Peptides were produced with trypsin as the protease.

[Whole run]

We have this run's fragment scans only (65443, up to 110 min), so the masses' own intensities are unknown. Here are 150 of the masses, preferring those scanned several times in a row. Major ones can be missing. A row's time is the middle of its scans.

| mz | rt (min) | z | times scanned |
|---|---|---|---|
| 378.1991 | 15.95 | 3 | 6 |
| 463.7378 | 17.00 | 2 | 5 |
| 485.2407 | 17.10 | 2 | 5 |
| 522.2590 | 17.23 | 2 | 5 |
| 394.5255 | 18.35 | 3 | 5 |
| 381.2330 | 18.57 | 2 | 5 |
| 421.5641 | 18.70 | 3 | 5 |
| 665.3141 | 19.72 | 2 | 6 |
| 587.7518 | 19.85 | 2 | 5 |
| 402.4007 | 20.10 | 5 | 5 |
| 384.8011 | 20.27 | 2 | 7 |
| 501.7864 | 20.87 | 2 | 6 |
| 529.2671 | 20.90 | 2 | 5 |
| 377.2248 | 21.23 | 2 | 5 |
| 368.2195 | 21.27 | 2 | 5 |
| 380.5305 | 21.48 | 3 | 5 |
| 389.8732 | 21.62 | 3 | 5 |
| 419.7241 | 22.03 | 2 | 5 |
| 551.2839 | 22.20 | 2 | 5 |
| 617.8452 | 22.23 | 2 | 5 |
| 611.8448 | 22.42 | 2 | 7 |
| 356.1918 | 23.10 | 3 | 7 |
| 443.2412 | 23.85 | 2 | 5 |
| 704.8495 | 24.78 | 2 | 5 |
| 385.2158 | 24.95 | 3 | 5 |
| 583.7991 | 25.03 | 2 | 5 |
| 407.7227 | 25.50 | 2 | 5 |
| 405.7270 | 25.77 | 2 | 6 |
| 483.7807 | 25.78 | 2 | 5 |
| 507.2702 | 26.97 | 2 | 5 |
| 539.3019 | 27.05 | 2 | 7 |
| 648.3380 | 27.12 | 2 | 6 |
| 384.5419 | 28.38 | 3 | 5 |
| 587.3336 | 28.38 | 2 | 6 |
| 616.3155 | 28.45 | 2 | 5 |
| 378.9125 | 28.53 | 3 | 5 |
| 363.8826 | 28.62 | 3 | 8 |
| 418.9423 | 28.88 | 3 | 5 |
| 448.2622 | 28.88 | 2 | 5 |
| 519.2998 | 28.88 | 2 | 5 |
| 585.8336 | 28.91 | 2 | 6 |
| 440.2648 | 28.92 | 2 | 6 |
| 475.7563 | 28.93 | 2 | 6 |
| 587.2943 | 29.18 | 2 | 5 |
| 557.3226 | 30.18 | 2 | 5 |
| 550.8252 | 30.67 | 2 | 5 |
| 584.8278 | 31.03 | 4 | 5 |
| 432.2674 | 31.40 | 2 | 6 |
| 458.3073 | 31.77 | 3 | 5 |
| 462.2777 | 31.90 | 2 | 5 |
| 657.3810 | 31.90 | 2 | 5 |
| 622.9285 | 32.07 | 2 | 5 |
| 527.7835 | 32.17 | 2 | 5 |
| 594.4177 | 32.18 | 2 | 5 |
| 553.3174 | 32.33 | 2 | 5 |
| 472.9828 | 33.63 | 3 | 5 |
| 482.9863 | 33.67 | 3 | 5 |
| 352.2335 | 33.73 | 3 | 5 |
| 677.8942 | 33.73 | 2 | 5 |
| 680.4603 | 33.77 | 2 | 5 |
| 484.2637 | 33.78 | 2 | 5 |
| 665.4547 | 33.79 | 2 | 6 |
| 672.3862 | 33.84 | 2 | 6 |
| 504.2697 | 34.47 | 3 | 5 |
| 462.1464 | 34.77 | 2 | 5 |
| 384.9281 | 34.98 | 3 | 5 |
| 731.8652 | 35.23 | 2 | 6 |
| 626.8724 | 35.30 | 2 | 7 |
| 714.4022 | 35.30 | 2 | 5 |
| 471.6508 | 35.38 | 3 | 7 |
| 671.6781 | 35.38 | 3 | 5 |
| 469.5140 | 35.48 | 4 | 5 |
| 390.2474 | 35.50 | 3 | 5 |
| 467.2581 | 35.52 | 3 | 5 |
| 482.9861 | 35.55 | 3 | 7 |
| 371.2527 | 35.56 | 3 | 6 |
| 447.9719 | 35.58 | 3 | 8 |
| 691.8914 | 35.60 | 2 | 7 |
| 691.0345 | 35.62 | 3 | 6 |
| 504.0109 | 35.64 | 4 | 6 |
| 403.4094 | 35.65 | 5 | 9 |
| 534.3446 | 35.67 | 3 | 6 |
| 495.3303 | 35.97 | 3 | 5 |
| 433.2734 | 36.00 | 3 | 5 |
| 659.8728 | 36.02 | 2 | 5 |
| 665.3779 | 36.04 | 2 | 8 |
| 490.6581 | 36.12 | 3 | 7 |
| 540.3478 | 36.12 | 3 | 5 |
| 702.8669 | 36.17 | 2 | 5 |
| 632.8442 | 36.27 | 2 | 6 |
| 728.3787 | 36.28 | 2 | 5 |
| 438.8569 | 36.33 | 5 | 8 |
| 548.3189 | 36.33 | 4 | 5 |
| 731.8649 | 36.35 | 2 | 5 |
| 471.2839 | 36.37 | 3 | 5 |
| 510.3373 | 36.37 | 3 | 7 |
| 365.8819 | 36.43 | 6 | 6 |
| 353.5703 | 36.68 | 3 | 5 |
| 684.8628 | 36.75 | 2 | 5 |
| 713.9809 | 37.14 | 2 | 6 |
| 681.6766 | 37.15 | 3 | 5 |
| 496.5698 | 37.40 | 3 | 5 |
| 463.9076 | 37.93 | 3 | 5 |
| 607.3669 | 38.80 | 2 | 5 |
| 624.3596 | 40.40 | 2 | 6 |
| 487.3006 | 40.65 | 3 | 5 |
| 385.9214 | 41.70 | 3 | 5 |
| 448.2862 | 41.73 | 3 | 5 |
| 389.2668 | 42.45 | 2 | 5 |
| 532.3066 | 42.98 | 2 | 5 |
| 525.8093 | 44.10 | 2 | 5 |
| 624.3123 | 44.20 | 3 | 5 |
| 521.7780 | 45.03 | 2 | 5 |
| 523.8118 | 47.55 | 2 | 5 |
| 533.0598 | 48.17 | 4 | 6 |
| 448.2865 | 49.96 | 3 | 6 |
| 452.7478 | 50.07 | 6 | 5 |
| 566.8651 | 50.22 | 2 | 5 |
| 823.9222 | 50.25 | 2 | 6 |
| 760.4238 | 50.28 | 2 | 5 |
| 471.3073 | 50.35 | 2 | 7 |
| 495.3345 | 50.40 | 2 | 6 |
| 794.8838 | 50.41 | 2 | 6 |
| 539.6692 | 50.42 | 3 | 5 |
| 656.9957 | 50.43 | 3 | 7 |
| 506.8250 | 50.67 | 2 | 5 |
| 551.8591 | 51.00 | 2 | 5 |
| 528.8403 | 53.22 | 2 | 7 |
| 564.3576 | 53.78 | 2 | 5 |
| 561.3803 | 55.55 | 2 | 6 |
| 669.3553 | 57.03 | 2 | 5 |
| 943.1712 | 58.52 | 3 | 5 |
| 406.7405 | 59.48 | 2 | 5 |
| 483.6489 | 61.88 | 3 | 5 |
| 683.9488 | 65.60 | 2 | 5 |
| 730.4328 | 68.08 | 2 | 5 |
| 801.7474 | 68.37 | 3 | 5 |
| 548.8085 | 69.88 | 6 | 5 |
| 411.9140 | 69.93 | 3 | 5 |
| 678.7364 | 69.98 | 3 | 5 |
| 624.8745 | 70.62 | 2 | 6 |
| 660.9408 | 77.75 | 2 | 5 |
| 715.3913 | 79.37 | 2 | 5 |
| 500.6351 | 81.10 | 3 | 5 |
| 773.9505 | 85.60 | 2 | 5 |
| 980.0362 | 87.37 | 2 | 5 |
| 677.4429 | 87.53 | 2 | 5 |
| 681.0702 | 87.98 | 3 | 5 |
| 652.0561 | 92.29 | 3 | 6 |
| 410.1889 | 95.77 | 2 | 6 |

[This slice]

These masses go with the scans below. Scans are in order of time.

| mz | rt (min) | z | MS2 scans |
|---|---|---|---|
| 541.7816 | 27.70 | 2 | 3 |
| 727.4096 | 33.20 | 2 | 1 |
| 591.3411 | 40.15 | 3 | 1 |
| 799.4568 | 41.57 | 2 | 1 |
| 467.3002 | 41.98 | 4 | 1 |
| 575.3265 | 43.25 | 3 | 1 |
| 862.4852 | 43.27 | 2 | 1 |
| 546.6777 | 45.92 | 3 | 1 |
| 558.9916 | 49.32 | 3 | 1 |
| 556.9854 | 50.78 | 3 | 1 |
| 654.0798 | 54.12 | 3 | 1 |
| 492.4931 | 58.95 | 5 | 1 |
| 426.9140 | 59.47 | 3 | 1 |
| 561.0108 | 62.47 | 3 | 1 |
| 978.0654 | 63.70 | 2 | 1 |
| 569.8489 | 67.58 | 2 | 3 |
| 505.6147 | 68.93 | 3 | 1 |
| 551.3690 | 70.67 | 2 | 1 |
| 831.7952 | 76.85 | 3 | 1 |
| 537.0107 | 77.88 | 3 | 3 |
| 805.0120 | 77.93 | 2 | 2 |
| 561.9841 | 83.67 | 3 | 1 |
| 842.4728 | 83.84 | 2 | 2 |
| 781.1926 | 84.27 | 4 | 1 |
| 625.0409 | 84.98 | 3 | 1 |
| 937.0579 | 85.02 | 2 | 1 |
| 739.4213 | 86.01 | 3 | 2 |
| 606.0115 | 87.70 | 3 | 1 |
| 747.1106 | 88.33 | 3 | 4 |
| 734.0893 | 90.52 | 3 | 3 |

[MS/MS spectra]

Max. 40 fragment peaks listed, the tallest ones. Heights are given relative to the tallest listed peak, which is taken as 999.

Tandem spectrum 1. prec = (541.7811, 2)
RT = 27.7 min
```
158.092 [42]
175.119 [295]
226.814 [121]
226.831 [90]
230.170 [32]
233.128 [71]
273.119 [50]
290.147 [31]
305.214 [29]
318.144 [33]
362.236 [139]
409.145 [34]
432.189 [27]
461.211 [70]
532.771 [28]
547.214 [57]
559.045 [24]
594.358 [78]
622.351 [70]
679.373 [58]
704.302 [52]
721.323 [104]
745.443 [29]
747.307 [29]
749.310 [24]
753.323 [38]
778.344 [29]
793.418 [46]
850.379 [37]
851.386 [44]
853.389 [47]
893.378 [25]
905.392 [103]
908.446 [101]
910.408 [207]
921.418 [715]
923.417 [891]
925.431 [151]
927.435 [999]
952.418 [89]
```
Call: (tmtpro)-GPYGNDR
Conf.: very strong
Fragment matches:
mz,ion
175.119,y1
362.236,b1
721.323,y6
908.446,b6
594.358,a3
461.211,y4
622.351,b3
679.373,b4
547.214,int. PYGND
704.302,y6-NH3
273.119,y2-NH3
793.418,b5
158.092,y1-NH3
318.144,int. PYG
290.147,y2
305.214,tag ion
532.771,prec-H2O++
432.189,int. PYGN

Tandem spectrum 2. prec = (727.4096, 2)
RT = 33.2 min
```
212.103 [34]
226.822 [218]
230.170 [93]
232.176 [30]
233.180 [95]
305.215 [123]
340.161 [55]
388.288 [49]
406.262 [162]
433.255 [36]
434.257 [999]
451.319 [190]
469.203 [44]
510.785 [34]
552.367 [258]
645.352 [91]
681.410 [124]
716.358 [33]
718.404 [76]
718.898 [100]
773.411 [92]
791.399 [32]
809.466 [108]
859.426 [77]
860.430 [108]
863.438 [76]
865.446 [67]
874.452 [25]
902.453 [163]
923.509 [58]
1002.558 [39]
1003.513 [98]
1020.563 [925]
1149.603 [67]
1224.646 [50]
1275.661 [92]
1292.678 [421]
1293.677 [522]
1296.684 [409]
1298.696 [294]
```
Call: (tmtpro)-EPNQETK(tmtpro)
Conf.: very strong
Fragment matches:
mz,ion
434.257,b1
1020.563,y6
552.367,y2
451.319,y1
902.453,b5
406.262,a1
681.410,y3
305.215,tag ion
809.466,y4
718.898,prec-NH3++
773.411,b4
645.352,b3
718.404,prec-H2O++
923.509,y5
340.161,int. PNQ
469.203,int. PNQE
1002.558,y6-H2O
212.103,int. PN
510.785,y6++
874.452,a5

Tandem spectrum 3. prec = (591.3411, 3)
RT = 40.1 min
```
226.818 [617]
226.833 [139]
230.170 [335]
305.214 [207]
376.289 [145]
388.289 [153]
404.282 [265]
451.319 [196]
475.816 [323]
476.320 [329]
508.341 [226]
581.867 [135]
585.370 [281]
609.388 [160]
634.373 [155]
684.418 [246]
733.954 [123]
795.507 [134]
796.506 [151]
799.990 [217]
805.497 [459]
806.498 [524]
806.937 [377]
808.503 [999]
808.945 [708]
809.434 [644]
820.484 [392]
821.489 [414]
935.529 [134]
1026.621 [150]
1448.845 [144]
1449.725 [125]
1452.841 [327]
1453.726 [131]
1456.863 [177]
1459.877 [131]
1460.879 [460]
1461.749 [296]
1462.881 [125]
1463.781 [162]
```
Call: (tmtpro)-ETVVSESEK(tmtpro)R
Conf.: weak
Fragment matches:
mz,ion
805.497,y4-H2O
821.489,b5 13C
820.484,b5
305.214,tag ion
634.373,b3
935.529,y5-NH3

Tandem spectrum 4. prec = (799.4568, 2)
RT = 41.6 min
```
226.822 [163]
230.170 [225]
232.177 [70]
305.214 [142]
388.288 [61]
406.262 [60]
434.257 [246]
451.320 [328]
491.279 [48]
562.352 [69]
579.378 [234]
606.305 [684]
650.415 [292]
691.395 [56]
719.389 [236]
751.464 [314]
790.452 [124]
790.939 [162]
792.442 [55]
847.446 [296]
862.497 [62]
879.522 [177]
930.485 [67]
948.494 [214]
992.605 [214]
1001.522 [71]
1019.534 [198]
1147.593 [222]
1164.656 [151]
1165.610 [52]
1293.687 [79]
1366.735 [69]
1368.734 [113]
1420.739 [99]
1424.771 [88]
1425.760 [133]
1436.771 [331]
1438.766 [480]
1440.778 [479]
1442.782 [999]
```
Call: (tmtpro)-EGDIQTAQK(tmtpro)
Conf.: very strong
Fragment matches:
mz,ion
606.305,b3
451.320,y1
751.464,y4
847.446,b5
650.415,y3
434.257,b1
719.389,b4
579.378,y2
1147.593,b8
948.494,b6
992.605,y6
1019.534,b7
879.522,y5
790.939,prec-NH3++
1164.656,y8
305.214,tag ion
790.452,prec-H2O++
1001.522,b7-H2O
562.352,y2-NH3
930.485,b6-H2O
862.497,y5-NH3
406.262,a1
691.395,a4
491.279,b2

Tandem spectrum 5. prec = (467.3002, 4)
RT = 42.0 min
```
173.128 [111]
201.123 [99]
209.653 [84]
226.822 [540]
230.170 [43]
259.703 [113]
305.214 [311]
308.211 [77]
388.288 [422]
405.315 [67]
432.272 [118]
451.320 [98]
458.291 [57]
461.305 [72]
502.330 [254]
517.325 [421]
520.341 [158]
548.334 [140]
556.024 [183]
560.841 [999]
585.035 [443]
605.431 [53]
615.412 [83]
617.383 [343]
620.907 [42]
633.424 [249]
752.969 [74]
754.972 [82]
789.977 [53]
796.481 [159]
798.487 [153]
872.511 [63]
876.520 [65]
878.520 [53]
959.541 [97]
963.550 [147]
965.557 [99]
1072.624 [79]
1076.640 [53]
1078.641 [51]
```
Call: ISK(tmtpro)LSVAQQK(tmtpro)R
Conf.: very strong
Fragment matches:
mz,ion
560.841,y7++
585.035,y10+++
517.325,y6++
617.383,y8++
305.214,tag ion
502.330,b7++
633.424,b3
556.024,y9+++
520.341,int. SK(tmtpro)
432.272,y4++
173.128,a2
201.123,b2
615.412,b3-H2O
308.211,b3-H2O++
458.291,b6-NH3++
605.431,a3

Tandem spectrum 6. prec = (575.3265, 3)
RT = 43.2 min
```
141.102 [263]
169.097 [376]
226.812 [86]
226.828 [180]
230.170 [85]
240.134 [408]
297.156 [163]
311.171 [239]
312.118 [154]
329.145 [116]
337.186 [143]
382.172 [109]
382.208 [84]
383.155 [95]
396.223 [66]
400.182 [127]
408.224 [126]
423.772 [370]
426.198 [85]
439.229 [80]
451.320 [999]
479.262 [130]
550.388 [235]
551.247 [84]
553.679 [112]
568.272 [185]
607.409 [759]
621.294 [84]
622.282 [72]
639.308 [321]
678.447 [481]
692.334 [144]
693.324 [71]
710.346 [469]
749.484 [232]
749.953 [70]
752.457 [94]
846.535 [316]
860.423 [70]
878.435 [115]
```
Call: QEAAPAAAPAPAAGVK(tmtpro)
Conf.: very strong
Fragment matches:
mz,ion
451.320,y1
607.409,y3
678.447,y4
710.346,b8
240.134,int. AAP
169.097,int. AP
423.772,y6++
639.308,b7
846.535,y6
141.102,int. AP-CO
311.171,int. AAPA
550.388,y2
749.484,y5
568.272,b6
297.156,int. PAAG
312.118,b3-NH3
692.334,b8-H2O
337.186,int. APAP
479.262,int. PAAAPA
400.182,b4
408.224,int. PAAAP
329.145,b3
878.435,b10
382.172,b4-H2O
383.155,b4-NH3
551.247,b6-NH3
621.294,b7-H2O
622.282,b7-NH3
693.324,b8-NH3
860.423,b10-H2O
396.223,int. PAAGV

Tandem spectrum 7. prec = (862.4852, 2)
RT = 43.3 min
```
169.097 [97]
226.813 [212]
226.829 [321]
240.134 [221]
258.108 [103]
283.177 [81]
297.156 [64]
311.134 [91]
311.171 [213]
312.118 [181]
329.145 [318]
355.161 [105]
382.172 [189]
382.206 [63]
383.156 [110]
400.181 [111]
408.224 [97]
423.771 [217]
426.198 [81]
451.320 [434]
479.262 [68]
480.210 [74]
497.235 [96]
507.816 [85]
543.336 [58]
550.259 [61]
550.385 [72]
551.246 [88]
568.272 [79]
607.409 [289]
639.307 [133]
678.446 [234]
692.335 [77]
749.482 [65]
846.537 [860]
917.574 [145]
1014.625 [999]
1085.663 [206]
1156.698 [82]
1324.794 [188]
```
Same neutral mass as scan 6, at another charge and at about the same time. Shared peaks include that scan's b6, b7, y1, y2, y3, y4, y5 and y6.
Call: QEAAPAAAPAPAAGVK(tmtpro)
Conf.: very strong
Fragment matches:
mz,ion
1014.625,y8
846.537,y6
451.320,y1
329.145,b3
607.409,y3
678.446,y4
240.134,int. AAP
311.171,int. AAPA
1085.663,y9
382.172,b4-H2O
1324.794,y12
312.118,b3-NH3
917.574,y7
639.307,b7
400.181,b4
383.156,b4-NH3
258.108,b2
169.097,int. AP
408.224,int. PAAAP
497.235,b5
311.134,b3-H2O
551.246,b6-NH3
507.816,y8++
1156.698,y10
568.272,b6
692.335,b8-H2O
480.210,b5-NH3
550.385,y2
479.262,int. PAAAPA
749.482,y5
297.156,int. PAAG
550.259,b6-H2O
543.336,y9++

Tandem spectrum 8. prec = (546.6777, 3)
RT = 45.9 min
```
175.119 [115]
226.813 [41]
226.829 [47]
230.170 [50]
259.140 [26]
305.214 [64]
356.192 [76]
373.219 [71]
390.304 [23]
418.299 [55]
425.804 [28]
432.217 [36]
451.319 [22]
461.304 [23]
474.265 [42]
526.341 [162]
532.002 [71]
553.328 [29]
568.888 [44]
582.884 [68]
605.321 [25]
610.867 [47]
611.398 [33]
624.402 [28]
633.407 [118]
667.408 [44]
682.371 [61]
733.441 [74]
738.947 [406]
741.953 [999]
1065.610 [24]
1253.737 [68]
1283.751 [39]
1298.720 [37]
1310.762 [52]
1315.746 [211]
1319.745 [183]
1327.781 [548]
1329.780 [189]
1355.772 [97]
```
Call: (tmtpro)-IK(tmtpro)SNITPTR
Conf.: very strong
Fragment matches:
mz,ion
526.341,b4++
633.407,b6++
175.119,y1
356.192,y3-NH3
373.219,y3
582.884,b5++
305.214,tag ion
418.299,b1
610.867,y8++
474.265,y4
624.402,b6-H2O++
425.804,b2++
259.140,y2-NH3
390.304,a1

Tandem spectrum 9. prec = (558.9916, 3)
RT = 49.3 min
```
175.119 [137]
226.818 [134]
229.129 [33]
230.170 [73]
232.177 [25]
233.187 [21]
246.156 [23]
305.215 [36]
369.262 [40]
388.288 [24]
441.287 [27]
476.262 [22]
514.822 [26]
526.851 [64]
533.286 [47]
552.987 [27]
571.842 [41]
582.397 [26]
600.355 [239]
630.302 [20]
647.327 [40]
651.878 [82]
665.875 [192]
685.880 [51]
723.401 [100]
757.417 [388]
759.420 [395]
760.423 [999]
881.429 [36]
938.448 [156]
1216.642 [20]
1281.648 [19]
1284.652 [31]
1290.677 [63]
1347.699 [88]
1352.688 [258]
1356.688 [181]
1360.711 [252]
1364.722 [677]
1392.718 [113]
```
Call: (tmtpro)-K(tmtpro)GSFNGMVAR
Conf.: very strong
Fragment matches:
mz,ion
600.355,b6++
665.875,b7++
938.448,y9
175.119,y1
533.286,y5
571.842,b5++
369.262,b1++
647.327,y6
881.429,y8
305.215,tag ion
229.129,y2-NH3
441.287,b3++
552.987,prec-H2O+++
514.822,b4++
246.156,y2
476.262,y4
630.302,y6-NH3

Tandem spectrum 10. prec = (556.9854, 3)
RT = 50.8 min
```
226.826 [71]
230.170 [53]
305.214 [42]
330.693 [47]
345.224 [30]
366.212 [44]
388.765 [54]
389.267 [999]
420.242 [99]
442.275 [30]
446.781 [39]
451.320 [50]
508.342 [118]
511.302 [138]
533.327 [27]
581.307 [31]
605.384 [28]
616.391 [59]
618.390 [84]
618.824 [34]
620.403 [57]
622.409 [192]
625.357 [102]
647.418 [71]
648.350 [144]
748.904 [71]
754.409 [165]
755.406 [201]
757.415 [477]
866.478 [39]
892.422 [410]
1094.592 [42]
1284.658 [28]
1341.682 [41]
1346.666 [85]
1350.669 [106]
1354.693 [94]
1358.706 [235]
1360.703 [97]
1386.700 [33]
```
Call: (tmtpro)-DLDEDIRGK(tmtpro)
Conf.: very strong
Fragment matches:
mz,ion
389.267,y4++
892.422,b5
648.350,b3
511.302,y6++
508.342,y2
625.357,y8++
420.242,b1
647.418,y3-NH3
451.320,y1
305.214,tag ion
446.781,y5++
581.307,b7++
533.327,b2

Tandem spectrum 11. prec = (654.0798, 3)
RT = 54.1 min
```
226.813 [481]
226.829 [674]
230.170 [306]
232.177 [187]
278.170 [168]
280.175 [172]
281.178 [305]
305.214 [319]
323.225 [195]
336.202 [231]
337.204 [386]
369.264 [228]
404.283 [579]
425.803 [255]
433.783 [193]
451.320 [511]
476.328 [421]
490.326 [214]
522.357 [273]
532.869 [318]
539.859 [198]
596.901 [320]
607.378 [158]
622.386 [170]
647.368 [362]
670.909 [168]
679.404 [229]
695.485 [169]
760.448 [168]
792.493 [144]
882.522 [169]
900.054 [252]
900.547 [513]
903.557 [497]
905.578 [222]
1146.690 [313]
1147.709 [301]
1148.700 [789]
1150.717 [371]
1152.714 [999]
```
Call: (tmtpro)-K(tmtpro)ELVSSSVAK(tmtpro)
Conf.: strong
Fragment matches:
mz,ion
451.320,y1
305.214,tag ion
522.357,y2
369.264,b1++
490.326,b3++
539.859,b4++
433.783,b2++
882.522,y6

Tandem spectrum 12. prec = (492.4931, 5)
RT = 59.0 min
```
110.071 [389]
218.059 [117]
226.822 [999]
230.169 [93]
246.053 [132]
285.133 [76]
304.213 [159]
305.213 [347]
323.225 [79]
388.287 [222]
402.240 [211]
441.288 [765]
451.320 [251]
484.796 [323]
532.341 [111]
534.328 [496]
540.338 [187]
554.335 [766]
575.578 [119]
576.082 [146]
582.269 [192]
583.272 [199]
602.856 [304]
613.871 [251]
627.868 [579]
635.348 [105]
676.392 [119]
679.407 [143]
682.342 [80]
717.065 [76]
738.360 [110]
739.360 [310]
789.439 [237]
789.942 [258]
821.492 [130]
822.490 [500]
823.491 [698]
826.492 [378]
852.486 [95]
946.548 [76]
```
Call: (tmtpro)-SGK(tmtpro)PEFHVVFDRK(tmtpro)
Conf.: very strong
Fragment matches:
mz,ion
554.335,b5++
441.288,b3++
627.868,b6++
534.328,y6++
110.071,H immonium
305.213,tag ion
484.796,y5++
602.856,y7++
789.942,y10++ 13C
451.320,y1
789.439,y10++
402.240,y7+++
304.213,y2++
676.392,y8++
852.486,y4-NH3
285.133,int. FH

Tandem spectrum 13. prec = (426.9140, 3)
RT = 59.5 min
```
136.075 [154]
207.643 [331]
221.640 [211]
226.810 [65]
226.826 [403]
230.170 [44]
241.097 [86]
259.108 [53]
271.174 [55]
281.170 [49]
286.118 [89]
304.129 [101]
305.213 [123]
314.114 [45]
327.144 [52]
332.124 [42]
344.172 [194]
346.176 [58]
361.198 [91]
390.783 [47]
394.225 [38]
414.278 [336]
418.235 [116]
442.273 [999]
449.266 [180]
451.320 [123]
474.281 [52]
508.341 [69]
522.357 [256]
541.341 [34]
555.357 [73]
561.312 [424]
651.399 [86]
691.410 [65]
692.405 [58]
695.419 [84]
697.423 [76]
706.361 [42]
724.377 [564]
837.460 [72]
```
Call: (tmtpro)-HIYSIWR
Conf.: very strong
Fragment matches:
mz,ion
442.273,b1
724.377,y5
561.312,y4
414.278,a1
221.640,b1++
344.172,y2-NH3
136.075,Y immonium
305.213,tag ion
361.198,y2
555.357,b2
837.460,y6
474.281,y3
706.361,y5-H2O
394.225,b4-H2O++

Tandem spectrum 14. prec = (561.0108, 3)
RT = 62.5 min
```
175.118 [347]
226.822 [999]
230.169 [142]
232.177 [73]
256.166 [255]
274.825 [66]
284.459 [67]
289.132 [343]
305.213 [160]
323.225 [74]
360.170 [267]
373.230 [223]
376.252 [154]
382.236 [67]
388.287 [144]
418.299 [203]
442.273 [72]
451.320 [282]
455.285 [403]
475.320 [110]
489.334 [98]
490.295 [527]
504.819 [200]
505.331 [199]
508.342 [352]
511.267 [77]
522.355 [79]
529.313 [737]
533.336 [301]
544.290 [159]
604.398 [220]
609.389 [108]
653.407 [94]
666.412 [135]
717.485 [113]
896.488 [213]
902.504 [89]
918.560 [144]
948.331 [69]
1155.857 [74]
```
Call: (tmtpro)-ISVISGGPGTGK(tmtpro)
Conf.: very strong
Fragment matches:
mz,ion
508.342,y2
451.320,y1
373.230,y5-H2O++
604.398,b3
418.299,b1
505.331,b2
305.213,tag ion
918.560,b7
666.412,y4
717.485,b4
609.389,y3
382.236,y5++

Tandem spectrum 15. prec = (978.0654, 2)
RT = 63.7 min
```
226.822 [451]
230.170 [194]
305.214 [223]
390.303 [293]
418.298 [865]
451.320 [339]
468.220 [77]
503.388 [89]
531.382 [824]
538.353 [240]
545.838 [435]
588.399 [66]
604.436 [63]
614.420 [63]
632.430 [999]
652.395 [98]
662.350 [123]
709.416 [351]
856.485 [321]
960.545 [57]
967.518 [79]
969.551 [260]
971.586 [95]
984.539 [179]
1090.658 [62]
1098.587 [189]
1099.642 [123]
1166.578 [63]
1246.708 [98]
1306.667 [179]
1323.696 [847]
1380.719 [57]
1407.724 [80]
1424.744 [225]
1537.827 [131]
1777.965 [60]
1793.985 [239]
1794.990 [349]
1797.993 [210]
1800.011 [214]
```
Call: (tmtpro)-LITPQNQFGNSK(tmtpro)
Conf.: very strong
Fragment matches:
mz,ion
632.430,b3
418.298,b1
1323.696,y9
531.382,b2
709.416,y4
451.320,y1
856.485,y5
390.303,a1
969.551,prec-NH3++
538.353,y2
1424.744,y10
305.214,tag ion
1098.587,y7
984.539,y6
1306.667,y9-NH3
1537.827,y11
662.350,y9++
1099.642,b7
652.395,y3
1246.708,b8
971.586,b6
503.388,a2
1407.724,y10-NH3
967.518,y6-NH3
468.220,int. PQNQ
614.420,b3-H2O
604.436,a3

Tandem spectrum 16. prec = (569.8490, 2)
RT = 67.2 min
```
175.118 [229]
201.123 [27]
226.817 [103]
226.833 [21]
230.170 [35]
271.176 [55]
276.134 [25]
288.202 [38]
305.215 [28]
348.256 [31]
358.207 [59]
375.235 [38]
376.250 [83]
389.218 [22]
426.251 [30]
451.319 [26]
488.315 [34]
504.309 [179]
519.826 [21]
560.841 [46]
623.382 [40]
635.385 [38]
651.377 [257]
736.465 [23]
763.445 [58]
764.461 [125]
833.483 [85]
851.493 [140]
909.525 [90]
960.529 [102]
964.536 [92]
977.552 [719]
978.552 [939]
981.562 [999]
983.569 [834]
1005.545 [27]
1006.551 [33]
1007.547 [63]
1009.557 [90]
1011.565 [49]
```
Call: (tmtpro)-AQFLSLR
Conf.: very strong
Fragment matches:
mz,ion
651.377,b3
175.118,y1
504.309,b2
851.493,b5
764.461,b4
833.483,b5-H2O
376.250,b1
358.207,y3-NH3
763.445,y6
271.176,y2-NH3
560.841,prec-H2O++
623.382,a3
635.385,y5
288.202,y2
375.235,y3
488.315,y4
348.256,a1
305.215,tag ion
736.465,a4
389.218,int. QFL

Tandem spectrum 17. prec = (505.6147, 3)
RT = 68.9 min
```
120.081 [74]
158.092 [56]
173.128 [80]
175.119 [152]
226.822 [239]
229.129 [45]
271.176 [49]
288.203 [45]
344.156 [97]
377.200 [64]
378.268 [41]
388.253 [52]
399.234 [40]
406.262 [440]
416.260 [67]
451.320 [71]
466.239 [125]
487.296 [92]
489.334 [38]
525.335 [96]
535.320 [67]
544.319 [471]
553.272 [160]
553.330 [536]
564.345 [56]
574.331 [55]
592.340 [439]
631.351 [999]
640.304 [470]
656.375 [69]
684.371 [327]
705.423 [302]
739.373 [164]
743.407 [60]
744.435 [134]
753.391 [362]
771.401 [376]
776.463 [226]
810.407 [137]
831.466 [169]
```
Call: (tmtpro)-TFMSISGAQIR
Conf.: very strong
Fragment matches:
mz,ion
631.351,y6
553.330,b2
544.319,y5
406.262,b1
771.401,b4
753.391,b4-H2O
684.371,b3
831.466,y8
175.119,y1
744.435,y7
344.156,int. SGAQ
525.335,a2
487.296,y4
120.081,F immonium
656.375,a3
535.320,b2-H2O
416.260,y3
743.407,a4
158.092,y1-NH3
271.176,y2-NH3
288.203,y2
378.268,a1
399.234,y3-NH3

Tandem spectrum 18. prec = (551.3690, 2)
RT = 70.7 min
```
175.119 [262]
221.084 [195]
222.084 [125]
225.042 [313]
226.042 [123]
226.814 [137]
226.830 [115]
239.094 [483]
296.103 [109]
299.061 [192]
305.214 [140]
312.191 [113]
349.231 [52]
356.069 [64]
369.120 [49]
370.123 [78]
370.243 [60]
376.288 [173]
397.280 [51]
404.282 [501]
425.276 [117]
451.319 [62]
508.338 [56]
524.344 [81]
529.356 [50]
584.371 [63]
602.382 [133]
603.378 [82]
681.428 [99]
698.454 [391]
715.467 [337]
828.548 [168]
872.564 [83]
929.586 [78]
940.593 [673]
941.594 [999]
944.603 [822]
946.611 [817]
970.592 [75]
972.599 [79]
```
Call: (tmtpro)-VPTLLVR
Conf.: moderate
Fragment matches:
mz,ion
404.282,b1
698.454,y6
715.467,b4
175.119,y1
376.288,a1
828.548,b5
305.214,tag ion
602.382,b3
425.276,int. PTLL
312.191,int. PTL
681.428,y6-NH3
524.344,int. PTLLV
584.371,b3-H2O
370.243,y3-NH3

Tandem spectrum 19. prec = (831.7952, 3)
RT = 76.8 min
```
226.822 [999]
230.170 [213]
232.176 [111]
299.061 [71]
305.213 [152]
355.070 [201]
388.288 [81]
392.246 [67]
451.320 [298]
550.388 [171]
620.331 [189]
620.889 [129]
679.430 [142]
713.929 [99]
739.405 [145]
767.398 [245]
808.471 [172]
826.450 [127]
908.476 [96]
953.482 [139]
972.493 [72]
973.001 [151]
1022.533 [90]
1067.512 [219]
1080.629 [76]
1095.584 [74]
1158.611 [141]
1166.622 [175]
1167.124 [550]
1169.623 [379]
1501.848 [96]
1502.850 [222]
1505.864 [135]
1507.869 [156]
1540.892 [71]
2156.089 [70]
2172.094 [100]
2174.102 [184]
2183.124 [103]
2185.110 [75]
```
Call: (tmtpro)-SNNFWNWK(tmtpro)EEVK(tmtpro)
Conf.: very strong
Fragment matches:
mz,ion
451.320,y1
767.398,b4
1067.512,b6
620.331,b3
808.471,y4
550.388,y2
305.213,tag ion
973.001,b10++ 13C
739.405,a4
679.430,y3
953.482,b5
620.889,y5++
713.929,y6++
972.493,b10++
1540.892,y7
392.246,b1

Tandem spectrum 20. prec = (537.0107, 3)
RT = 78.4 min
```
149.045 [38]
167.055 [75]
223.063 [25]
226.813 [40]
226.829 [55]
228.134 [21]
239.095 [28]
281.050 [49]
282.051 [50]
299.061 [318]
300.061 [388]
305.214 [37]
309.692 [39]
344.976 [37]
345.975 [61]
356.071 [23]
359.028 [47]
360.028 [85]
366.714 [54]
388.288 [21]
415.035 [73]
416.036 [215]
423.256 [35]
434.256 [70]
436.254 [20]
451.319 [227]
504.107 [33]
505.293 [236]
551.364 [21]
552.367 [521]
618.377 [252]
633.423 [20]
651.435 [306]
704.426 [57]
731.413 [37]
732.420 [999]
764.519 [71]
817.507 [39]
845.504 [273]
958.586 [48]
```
Call: (tmtpro)-EALNILVTK(tmtpro)
Conf.: very strong
Fragment matches:
mz,ion
732.420,b4
552.367,y2
651.435,y3
845.504,b5
618.377,b3
505.293,b2
451.319,y1
764.519,y4
434.256,b1
704.426,a4
958.586,b6
817.507,a5
305.214,tag ion
228.134,int. LN
633.423,y3-H2O

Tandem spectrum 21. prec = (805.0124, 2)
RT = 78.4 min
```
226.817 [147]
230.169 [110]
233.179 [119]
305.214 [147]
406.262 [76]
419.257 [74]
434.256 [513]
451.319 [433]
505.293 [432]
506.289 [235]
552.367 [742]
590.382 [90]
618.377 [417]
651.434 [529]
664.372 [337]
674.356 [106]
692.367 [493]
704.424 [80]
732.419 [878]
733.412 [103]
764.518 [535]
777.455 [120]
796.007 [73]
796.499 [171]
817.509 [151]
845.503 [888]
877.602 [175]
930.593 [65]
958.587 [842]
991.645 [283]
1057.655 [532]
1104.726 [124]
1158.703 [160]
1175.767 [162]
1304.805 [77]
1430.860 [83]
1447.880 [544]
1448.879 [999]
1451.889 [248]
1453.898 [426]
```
The same neutral mass as scan 20, at another charge and at about the same time. The peaks in common include scan 20's b3, b4, b5, b6, y1, y2, y3 and y4.
Call: (tmtpro)-EALNILVTK(tmtpro)
Conf.: very strong
Fragment matches:
mz,ion
845.503,b5
732.419,b4
958.587,b6
552.367,y2
764.518,y4
1057.655,b7
651.434,y3
434.256,b1
451.319,y1
505.293,b2
618.377,b3
991.645,y6
877.602,y5
796.499,prec-NH3++
1175.767,y8
1158.703,b8
817.509,a5
305.214,tag ion
1104.726,y7
590.382,a3
704.424,a4
406.262,a1
796.007,prec-H2O++
930.593,a6

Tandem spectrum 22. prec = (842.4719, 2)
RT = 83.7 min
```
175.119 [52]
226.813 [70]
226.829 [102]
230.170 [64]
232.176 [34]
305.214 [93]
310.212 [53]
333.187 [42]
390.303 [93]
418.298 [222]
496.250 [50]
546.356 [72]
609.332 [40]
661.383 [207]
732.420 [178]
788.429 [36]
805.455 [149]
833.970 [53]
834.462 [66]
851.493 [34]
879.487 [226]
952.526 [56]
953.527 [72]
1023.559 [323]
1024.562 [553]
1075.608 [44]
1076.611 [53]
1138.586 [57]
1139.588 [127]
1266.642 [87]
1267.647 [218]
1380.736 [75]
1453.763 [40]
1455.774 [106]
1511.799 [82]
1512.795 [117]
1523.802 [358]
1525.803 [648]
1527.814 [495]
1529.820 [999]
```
Call: (tmtpro)-LQDAFPVLYTGR
Conf.: very strong
Fragment matches:
mz,ion
1023.559,y9
879.487,b5
418.298,b1
661.383,b3
732.420,b4
805.455,y7
305.214,tag ion
390.303,a1
1266.642,y11
546.356,b2
1138.586,y10
952.526,y8
1076.611,b7 13C
310.212,int. PVL
175.119,y1
496.250,y4
1075.608,b7
333.187,y3
609.332,y5
788.429,y7-NH3
851.493,a5

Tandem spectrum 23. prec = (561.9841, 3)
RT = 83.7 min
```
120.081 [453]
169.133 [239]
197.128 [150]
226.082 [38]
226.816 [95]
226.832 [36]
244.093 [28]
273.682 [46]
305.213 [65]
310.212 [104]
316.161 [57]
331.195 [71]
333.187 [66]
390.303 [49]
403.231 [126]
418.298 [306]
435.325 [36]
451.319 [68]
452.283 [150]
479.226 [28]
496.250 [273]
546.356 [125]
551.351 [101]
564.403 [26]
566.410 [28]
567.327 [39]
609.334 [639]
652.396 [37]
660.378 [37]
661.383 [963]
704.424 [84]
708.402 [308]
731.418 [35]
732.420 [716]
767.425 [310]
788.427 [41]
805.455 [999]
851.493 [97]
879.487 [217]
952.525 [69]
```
Same neutral mass as scan 22, at another charge and at about the same time. Shared peaks include that scan's b3, b4, b5, y3, y4, y5, y7 and y8.
Call: (tmtpro)-LQDAFPVLYTGR
Conf.: very strong
Fragment matches:
mz,ion
805.455,y7
661.383,b3
732.420,b4
609.334,y5
120.081,F immonium
708.402,y6
418.298,b1
496.250,y4
169.133,int. PV-CO
879.487,b5
197.128,int. PV
403.231,y7++
546.356,b2
310.212,int. PVL
851.493,a5
704.424,a4
952.525,y8
333.187,y3
305.213,tag ion
316.161,y3-NH3
390.303,a1
788.427,y7-NH3
244.093,int. QD
479.226,y4-NH3

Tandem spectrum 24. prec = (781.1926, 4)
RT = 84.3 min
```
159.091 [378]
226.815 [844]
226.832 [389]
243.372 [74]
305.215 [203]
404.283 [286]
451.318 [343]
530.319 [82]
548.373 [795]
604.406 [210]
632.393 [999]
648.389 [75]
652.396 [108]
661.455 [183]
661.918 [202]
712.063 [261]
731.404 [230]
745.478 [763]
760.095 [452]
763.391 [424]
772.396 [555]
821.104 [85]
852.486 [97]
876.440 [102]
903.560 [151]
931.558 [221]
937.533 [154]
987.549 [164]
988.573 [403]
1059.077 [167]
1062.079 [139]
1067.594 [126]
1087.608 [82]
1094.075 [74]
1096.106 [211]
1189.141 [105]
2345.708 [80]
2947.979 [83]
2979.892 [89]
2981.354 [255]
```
Call: (tmtpro)-VLDIWGPYGLDHEDNK(tmtpro)LPK(tmtpro)
Conf.: very strong
Fragment matches:
mz,ion
632.393,b3
548.373,y2
745.478,b4
988.573,b6
159.091,W immonium
451.318,y1
404.283,b1
712.063,y13+++
931.558,b5
1096.106,y14++
604.406,y5++
305.215,tag ion
661.918,y6++
661.455,y3
1059.077,y13-NH3++
937.533,y11++
903.560,a5
1067.594,y13++
1189.141,y15++
852.486,y9++
821.104,b16+++
530.319,y8+++

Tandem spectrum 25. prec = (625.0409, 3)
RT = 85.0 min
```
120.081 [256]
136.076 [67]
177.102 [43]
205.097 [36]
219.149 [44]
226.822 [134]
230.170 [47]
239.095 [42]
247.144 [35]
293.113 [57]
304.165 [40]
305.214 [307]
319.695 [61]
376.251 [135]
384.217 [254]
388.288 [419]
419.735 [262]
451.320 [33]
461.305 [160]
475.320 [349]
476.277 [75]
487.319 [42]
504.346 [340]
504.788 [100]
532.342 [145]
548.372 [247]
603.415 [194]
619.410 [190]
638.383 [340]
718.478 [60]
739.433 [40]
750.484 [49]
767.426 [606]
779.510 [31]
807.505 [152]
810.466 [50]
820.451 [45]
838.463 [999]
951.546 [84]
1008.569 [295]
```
Call: (tmtpro)-AVYEAIGFVAK(tmtpro)P
Conf.: very strong
Fragment matches:
mz,ion
838.463,b5
767.426,b4
475.320,b2
638.383,b3
504.346,int. AK(tmtpro)
305.214,tag ion
1008.569,b7
120.081,F immonium
548.372,y2
603.415,int. VAK(tmtpro)
619.410,y3
376.251,b1
951.546,b6
136.076,Y immonium
718.478,y4
293.113,int. YE
810.466,a5
750.484,int. FVAK(tmtpro)
820.451,b5-H2O
219.149,int. FV-CO
177.102,int. GF-CO
739.433,a4
304.165,int. GFV
205.097,int. GF
247.144,int. FV

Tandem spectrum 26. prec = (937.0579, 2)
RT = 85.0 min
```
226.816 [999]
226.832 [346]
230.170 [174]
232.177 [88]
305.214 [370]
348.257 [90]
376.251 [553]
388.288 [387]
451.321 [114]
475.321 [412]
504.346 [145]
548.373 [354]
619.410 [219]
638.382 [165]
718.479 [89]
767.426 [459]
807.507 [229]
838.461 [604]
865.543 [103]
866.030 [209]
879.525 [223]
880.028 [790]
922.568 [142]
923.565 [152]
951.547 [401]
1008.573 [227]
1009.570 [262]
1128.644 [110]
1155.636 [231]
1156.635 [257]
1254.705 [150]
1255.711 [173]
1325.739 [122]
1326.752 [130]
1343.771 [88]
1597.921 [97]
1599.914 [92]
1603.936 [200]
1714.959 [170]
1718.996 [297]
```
The same neutral mass as scan 25, at another charge and at about the same time. Recurring here: that scan's b3, b4, b5, b6, b7, y2, y3 and y4.
Call: (tmtpro)-AVYEAIGFVAK(tmtpro)P
Conf.: very strong
Fragment matches:
mz,ion
838.461,b5
376.251,b1
767.426,b4
475.321,b2
951.547,b6
305.214,tag ion
548.373,y2
1009.570,b7 13C
1156.635,b8 13C
1155.636,b8
1008.573,b7
879.525,b11++
619.410,y3
1255.711,b9 13C
638.382,b3
923.565,y6 13C
1254.705,b9
504.346,int. AK(tmtpro)
922.568,y6
1326.752,b10 13C
1325.739,b10
865.543,y5
348.257,a1
718.479,y4

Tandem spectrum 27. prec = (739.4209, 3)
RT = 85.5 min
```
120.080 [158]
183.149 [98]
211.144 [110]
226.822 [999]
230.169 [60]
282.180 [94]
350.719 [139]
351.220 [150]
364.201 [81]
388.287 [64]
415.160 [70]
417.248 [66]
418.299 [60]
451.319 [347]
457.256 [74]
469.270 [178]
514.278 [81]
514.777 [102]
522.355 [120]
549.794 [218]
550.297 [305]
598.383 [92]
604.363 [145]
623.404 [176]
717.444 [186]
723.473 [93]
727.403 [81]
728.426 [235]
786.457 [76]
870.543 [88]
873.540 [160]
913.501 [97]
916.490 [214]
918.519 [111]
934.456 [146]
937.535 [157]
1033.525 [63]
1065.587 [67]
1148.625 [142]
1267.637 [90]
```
Call: (tmtpro)-EIGISNFTIPLM(ox)EK(tmtpro)
Conf.: very strong
Fragment matches:
mz,ion
451.319,y1
717.444,b4
469.270,y5++
873.540,y5-CH4SO
120.080,F immonium
937.535,y5
604.363,b3
1148.625,b8-H2O
918.519,b6
364.201,y3++
727.403,y3
1065.587,b7

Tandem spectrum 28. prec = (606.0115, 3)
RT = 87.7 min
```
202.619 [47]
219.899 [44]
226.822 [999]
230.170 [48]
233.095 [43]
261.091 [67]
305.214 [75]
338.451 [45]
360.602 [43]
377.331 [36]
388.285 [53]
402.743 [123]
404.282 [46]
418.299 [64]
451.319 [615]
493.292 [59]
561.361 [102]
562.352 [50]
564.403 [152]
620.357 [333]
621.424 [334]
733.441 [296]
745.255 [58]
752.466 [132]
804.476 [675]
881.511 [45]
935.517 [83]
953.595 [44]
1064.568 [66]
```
Call: (tmtpro)-LSDLAMEMGLK(tmtpro)
Conf.: very strong
Fragment matches:
mz,ion
804.476,b5
451.319,y1
621.424,y3
620.357,b3
733.441,b4
564.403,y2
752.466,y4
935.517,b6
305.214,tag ion
261.091,int. ME
1064.568,b7
418.299,b1
881.511,y5
233.095,int. ME-CO

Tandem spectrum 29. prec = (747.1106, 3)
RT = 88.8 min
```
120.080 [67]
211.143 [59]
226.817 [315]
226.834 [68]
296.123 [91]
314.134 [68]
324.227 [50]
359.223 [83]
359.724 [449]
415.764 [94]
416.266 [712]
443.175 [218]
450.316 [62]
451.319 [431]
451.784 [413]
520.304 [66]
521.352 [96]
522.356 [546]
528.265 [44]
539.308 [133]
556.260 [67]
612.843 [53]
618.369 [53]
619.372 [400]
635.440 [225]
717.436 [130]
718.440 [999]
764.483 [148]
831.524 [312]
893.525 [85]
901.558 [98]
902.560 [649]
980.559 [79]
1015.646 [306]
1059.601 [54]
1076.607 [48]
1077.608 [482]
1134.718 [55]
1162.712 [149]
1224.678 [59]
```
Call: (tmtpro)-TGGVVLALFPSEELAK(tmtpro)
Conf.: very strong
Fragment matches:
mz,ion
718.440,b5
902.560,b7
522.356,y2
1077.608,y7
451.319,y1
619.372,b4
831.524,b6
1015.646,b8
635.440,y3
443.175,int. PSEE
1162.712,b9
764.483,y4
539.308,y7++
296.123,int. PSE-H2O
893.525,y5
980.559,y6
314.134,int. PSE
120.080,F immonium
556.260,int. PSEEL
520.304,b3
1224.678,y8
1134.718,a9
1059.601,y7-H2O
612.843,y8++

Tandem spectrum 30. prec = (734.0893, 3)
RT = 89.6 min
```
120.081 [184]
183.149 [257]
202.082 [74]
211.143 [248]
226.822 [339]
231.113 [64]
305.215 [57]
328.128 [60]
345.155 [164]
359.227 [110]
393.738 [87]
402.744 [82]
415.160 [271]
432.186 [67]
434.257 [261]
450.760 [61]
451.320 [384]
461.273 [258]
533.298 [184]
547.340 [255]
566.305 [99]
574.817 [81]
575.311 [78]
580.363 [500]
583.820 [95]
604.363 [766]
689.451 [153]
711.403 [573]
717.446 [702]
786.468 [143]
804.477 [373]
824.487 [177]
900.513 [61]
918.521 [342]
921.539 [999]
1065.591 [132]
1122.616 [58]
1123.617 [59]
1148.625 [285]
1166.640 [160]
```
Relative to scan 27, the neutral mass is about 15.99 Da lighter. The peaks in common include that scan's b3, b4, b6, b7 and y1. Shifted by that mass, divided by the ion's charge: scan 27's y3 to 711.403, y5 to 921.539, y5++ to 461.273.
Call: (tmtpro)-EIGISNFTIPLMEK(tmtpro)
Conf.: very strong
Fragment matches:
mz,ion
921.539,y5
604.363,b3
717.446,b4
711.403,y3
580.363,y2
451.320,y1
804.477,b5
918.521,b6
1148.625,b8-H2O
434.257,b1
461.273,y5++
183.149,int. IP-CO
547.340,b2
211.143,int. IP
120.081,F immonium
824.487,y4
1166.640,b8
689.451,a4
786.468,b5-H2O
1065.591,b7
202.082,int. SN
900.513,b6-H2O
305.215,tag ion

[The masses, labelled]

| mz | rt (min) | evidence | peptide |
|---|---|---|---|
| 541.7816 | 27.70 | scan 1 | (tmtpro)-GPYGNDR |
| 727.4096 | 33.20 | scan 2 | (tmtpro)-EPNQETK(tmtpro) |
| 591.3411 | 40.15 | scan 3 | (tmtpro)-ETVVSESEK(tmtpro)R (uncertain) |
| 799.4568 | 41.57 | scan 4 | (tmtpro)-EGDIQTAQK(tmtpro) |
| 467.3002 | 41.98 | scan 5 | ISK(tmtpro)LSVAQQK(tmtpro)R |
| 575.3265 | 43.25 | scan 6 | QEAAPAAAPAPAAGVK(tmtpro) |
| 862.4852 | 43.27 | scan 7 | QEAAPAAAPAPAAGVK(tmtpro) |
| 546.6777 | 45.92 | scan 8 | (tmtpro)-IK(tmtpro)SNITPTR |
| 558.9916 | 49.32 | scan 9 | (tmtpro)-K(tmtpro)GSFNGMVAR |
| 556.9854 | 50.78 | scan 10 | (tmtpro)-DLDEDIRGK(tmtpro) |
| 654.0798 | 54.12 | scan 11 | (tmtpro)-K(tmtpro)ELVSSSVAK(tmtpro) |
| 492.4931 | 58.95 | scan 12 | (tmtpro)-SGK(tmtpro)PEFHVVFDRK(tmtpro) |
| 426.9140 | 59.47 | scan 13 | (tmtpro)-HIYSIWR |
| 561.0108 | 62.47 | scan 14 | (tmtpro)-ISVISGGPGTGK(tmtpro) |
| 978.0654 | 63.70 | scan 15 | (tmtpro)-LITPQNQFGNSK(tmtpro) |
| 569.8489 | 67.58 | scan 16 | (tmtpro)-AQFLSLR |
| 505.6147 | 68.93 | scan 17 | (tmtpro)-TFMSISGAQIR |
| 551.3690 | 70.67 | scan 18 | (tmtpro)-VPTLLVR (uncertain) |
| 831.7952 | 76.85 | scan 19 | (tmtpro)-SNNFWNWK(tmtpro)EEVK(tmtpro) |
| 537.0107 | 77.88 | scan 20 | (tmtpro)-EALNILVTK(tmtpro) |
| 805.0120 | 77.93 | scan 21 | (tmtpro)-EALNILVTK(tmtpro) |
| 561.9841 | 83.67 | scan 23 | (tmtpro)-LQDAFPVLYTGR |
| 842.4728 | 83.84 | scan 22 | (tmtpro)-LQDAFPVLYTGR |
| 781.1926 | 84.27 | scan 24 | (tmtpro)-VLDIWGPYGLDHEDNK(tmtpro)LPK(tmtpro) |
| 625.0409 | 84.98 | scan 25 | (tmtpro)-AVYEAIGFVAK(tmtpro)P |
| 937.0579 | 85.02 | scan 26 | (tmtpro)-AVYEAIGFVAK(tmtpro)P |
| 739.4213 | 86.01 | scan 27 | (tmtpro)-EIGISNFTIPLM(ox)EK(tmtpro) |
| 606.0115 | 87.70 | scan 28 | (tmtpro)-LSDLAMEMGLK(tmtpro) |
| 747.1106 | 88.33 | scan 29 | (tmtpro)-TGGVVLALFPSEELAK(tmtpro) |
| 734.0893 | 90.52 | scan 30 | (tmtpro)-EIGISNFTIPLMEK(tmtpro) |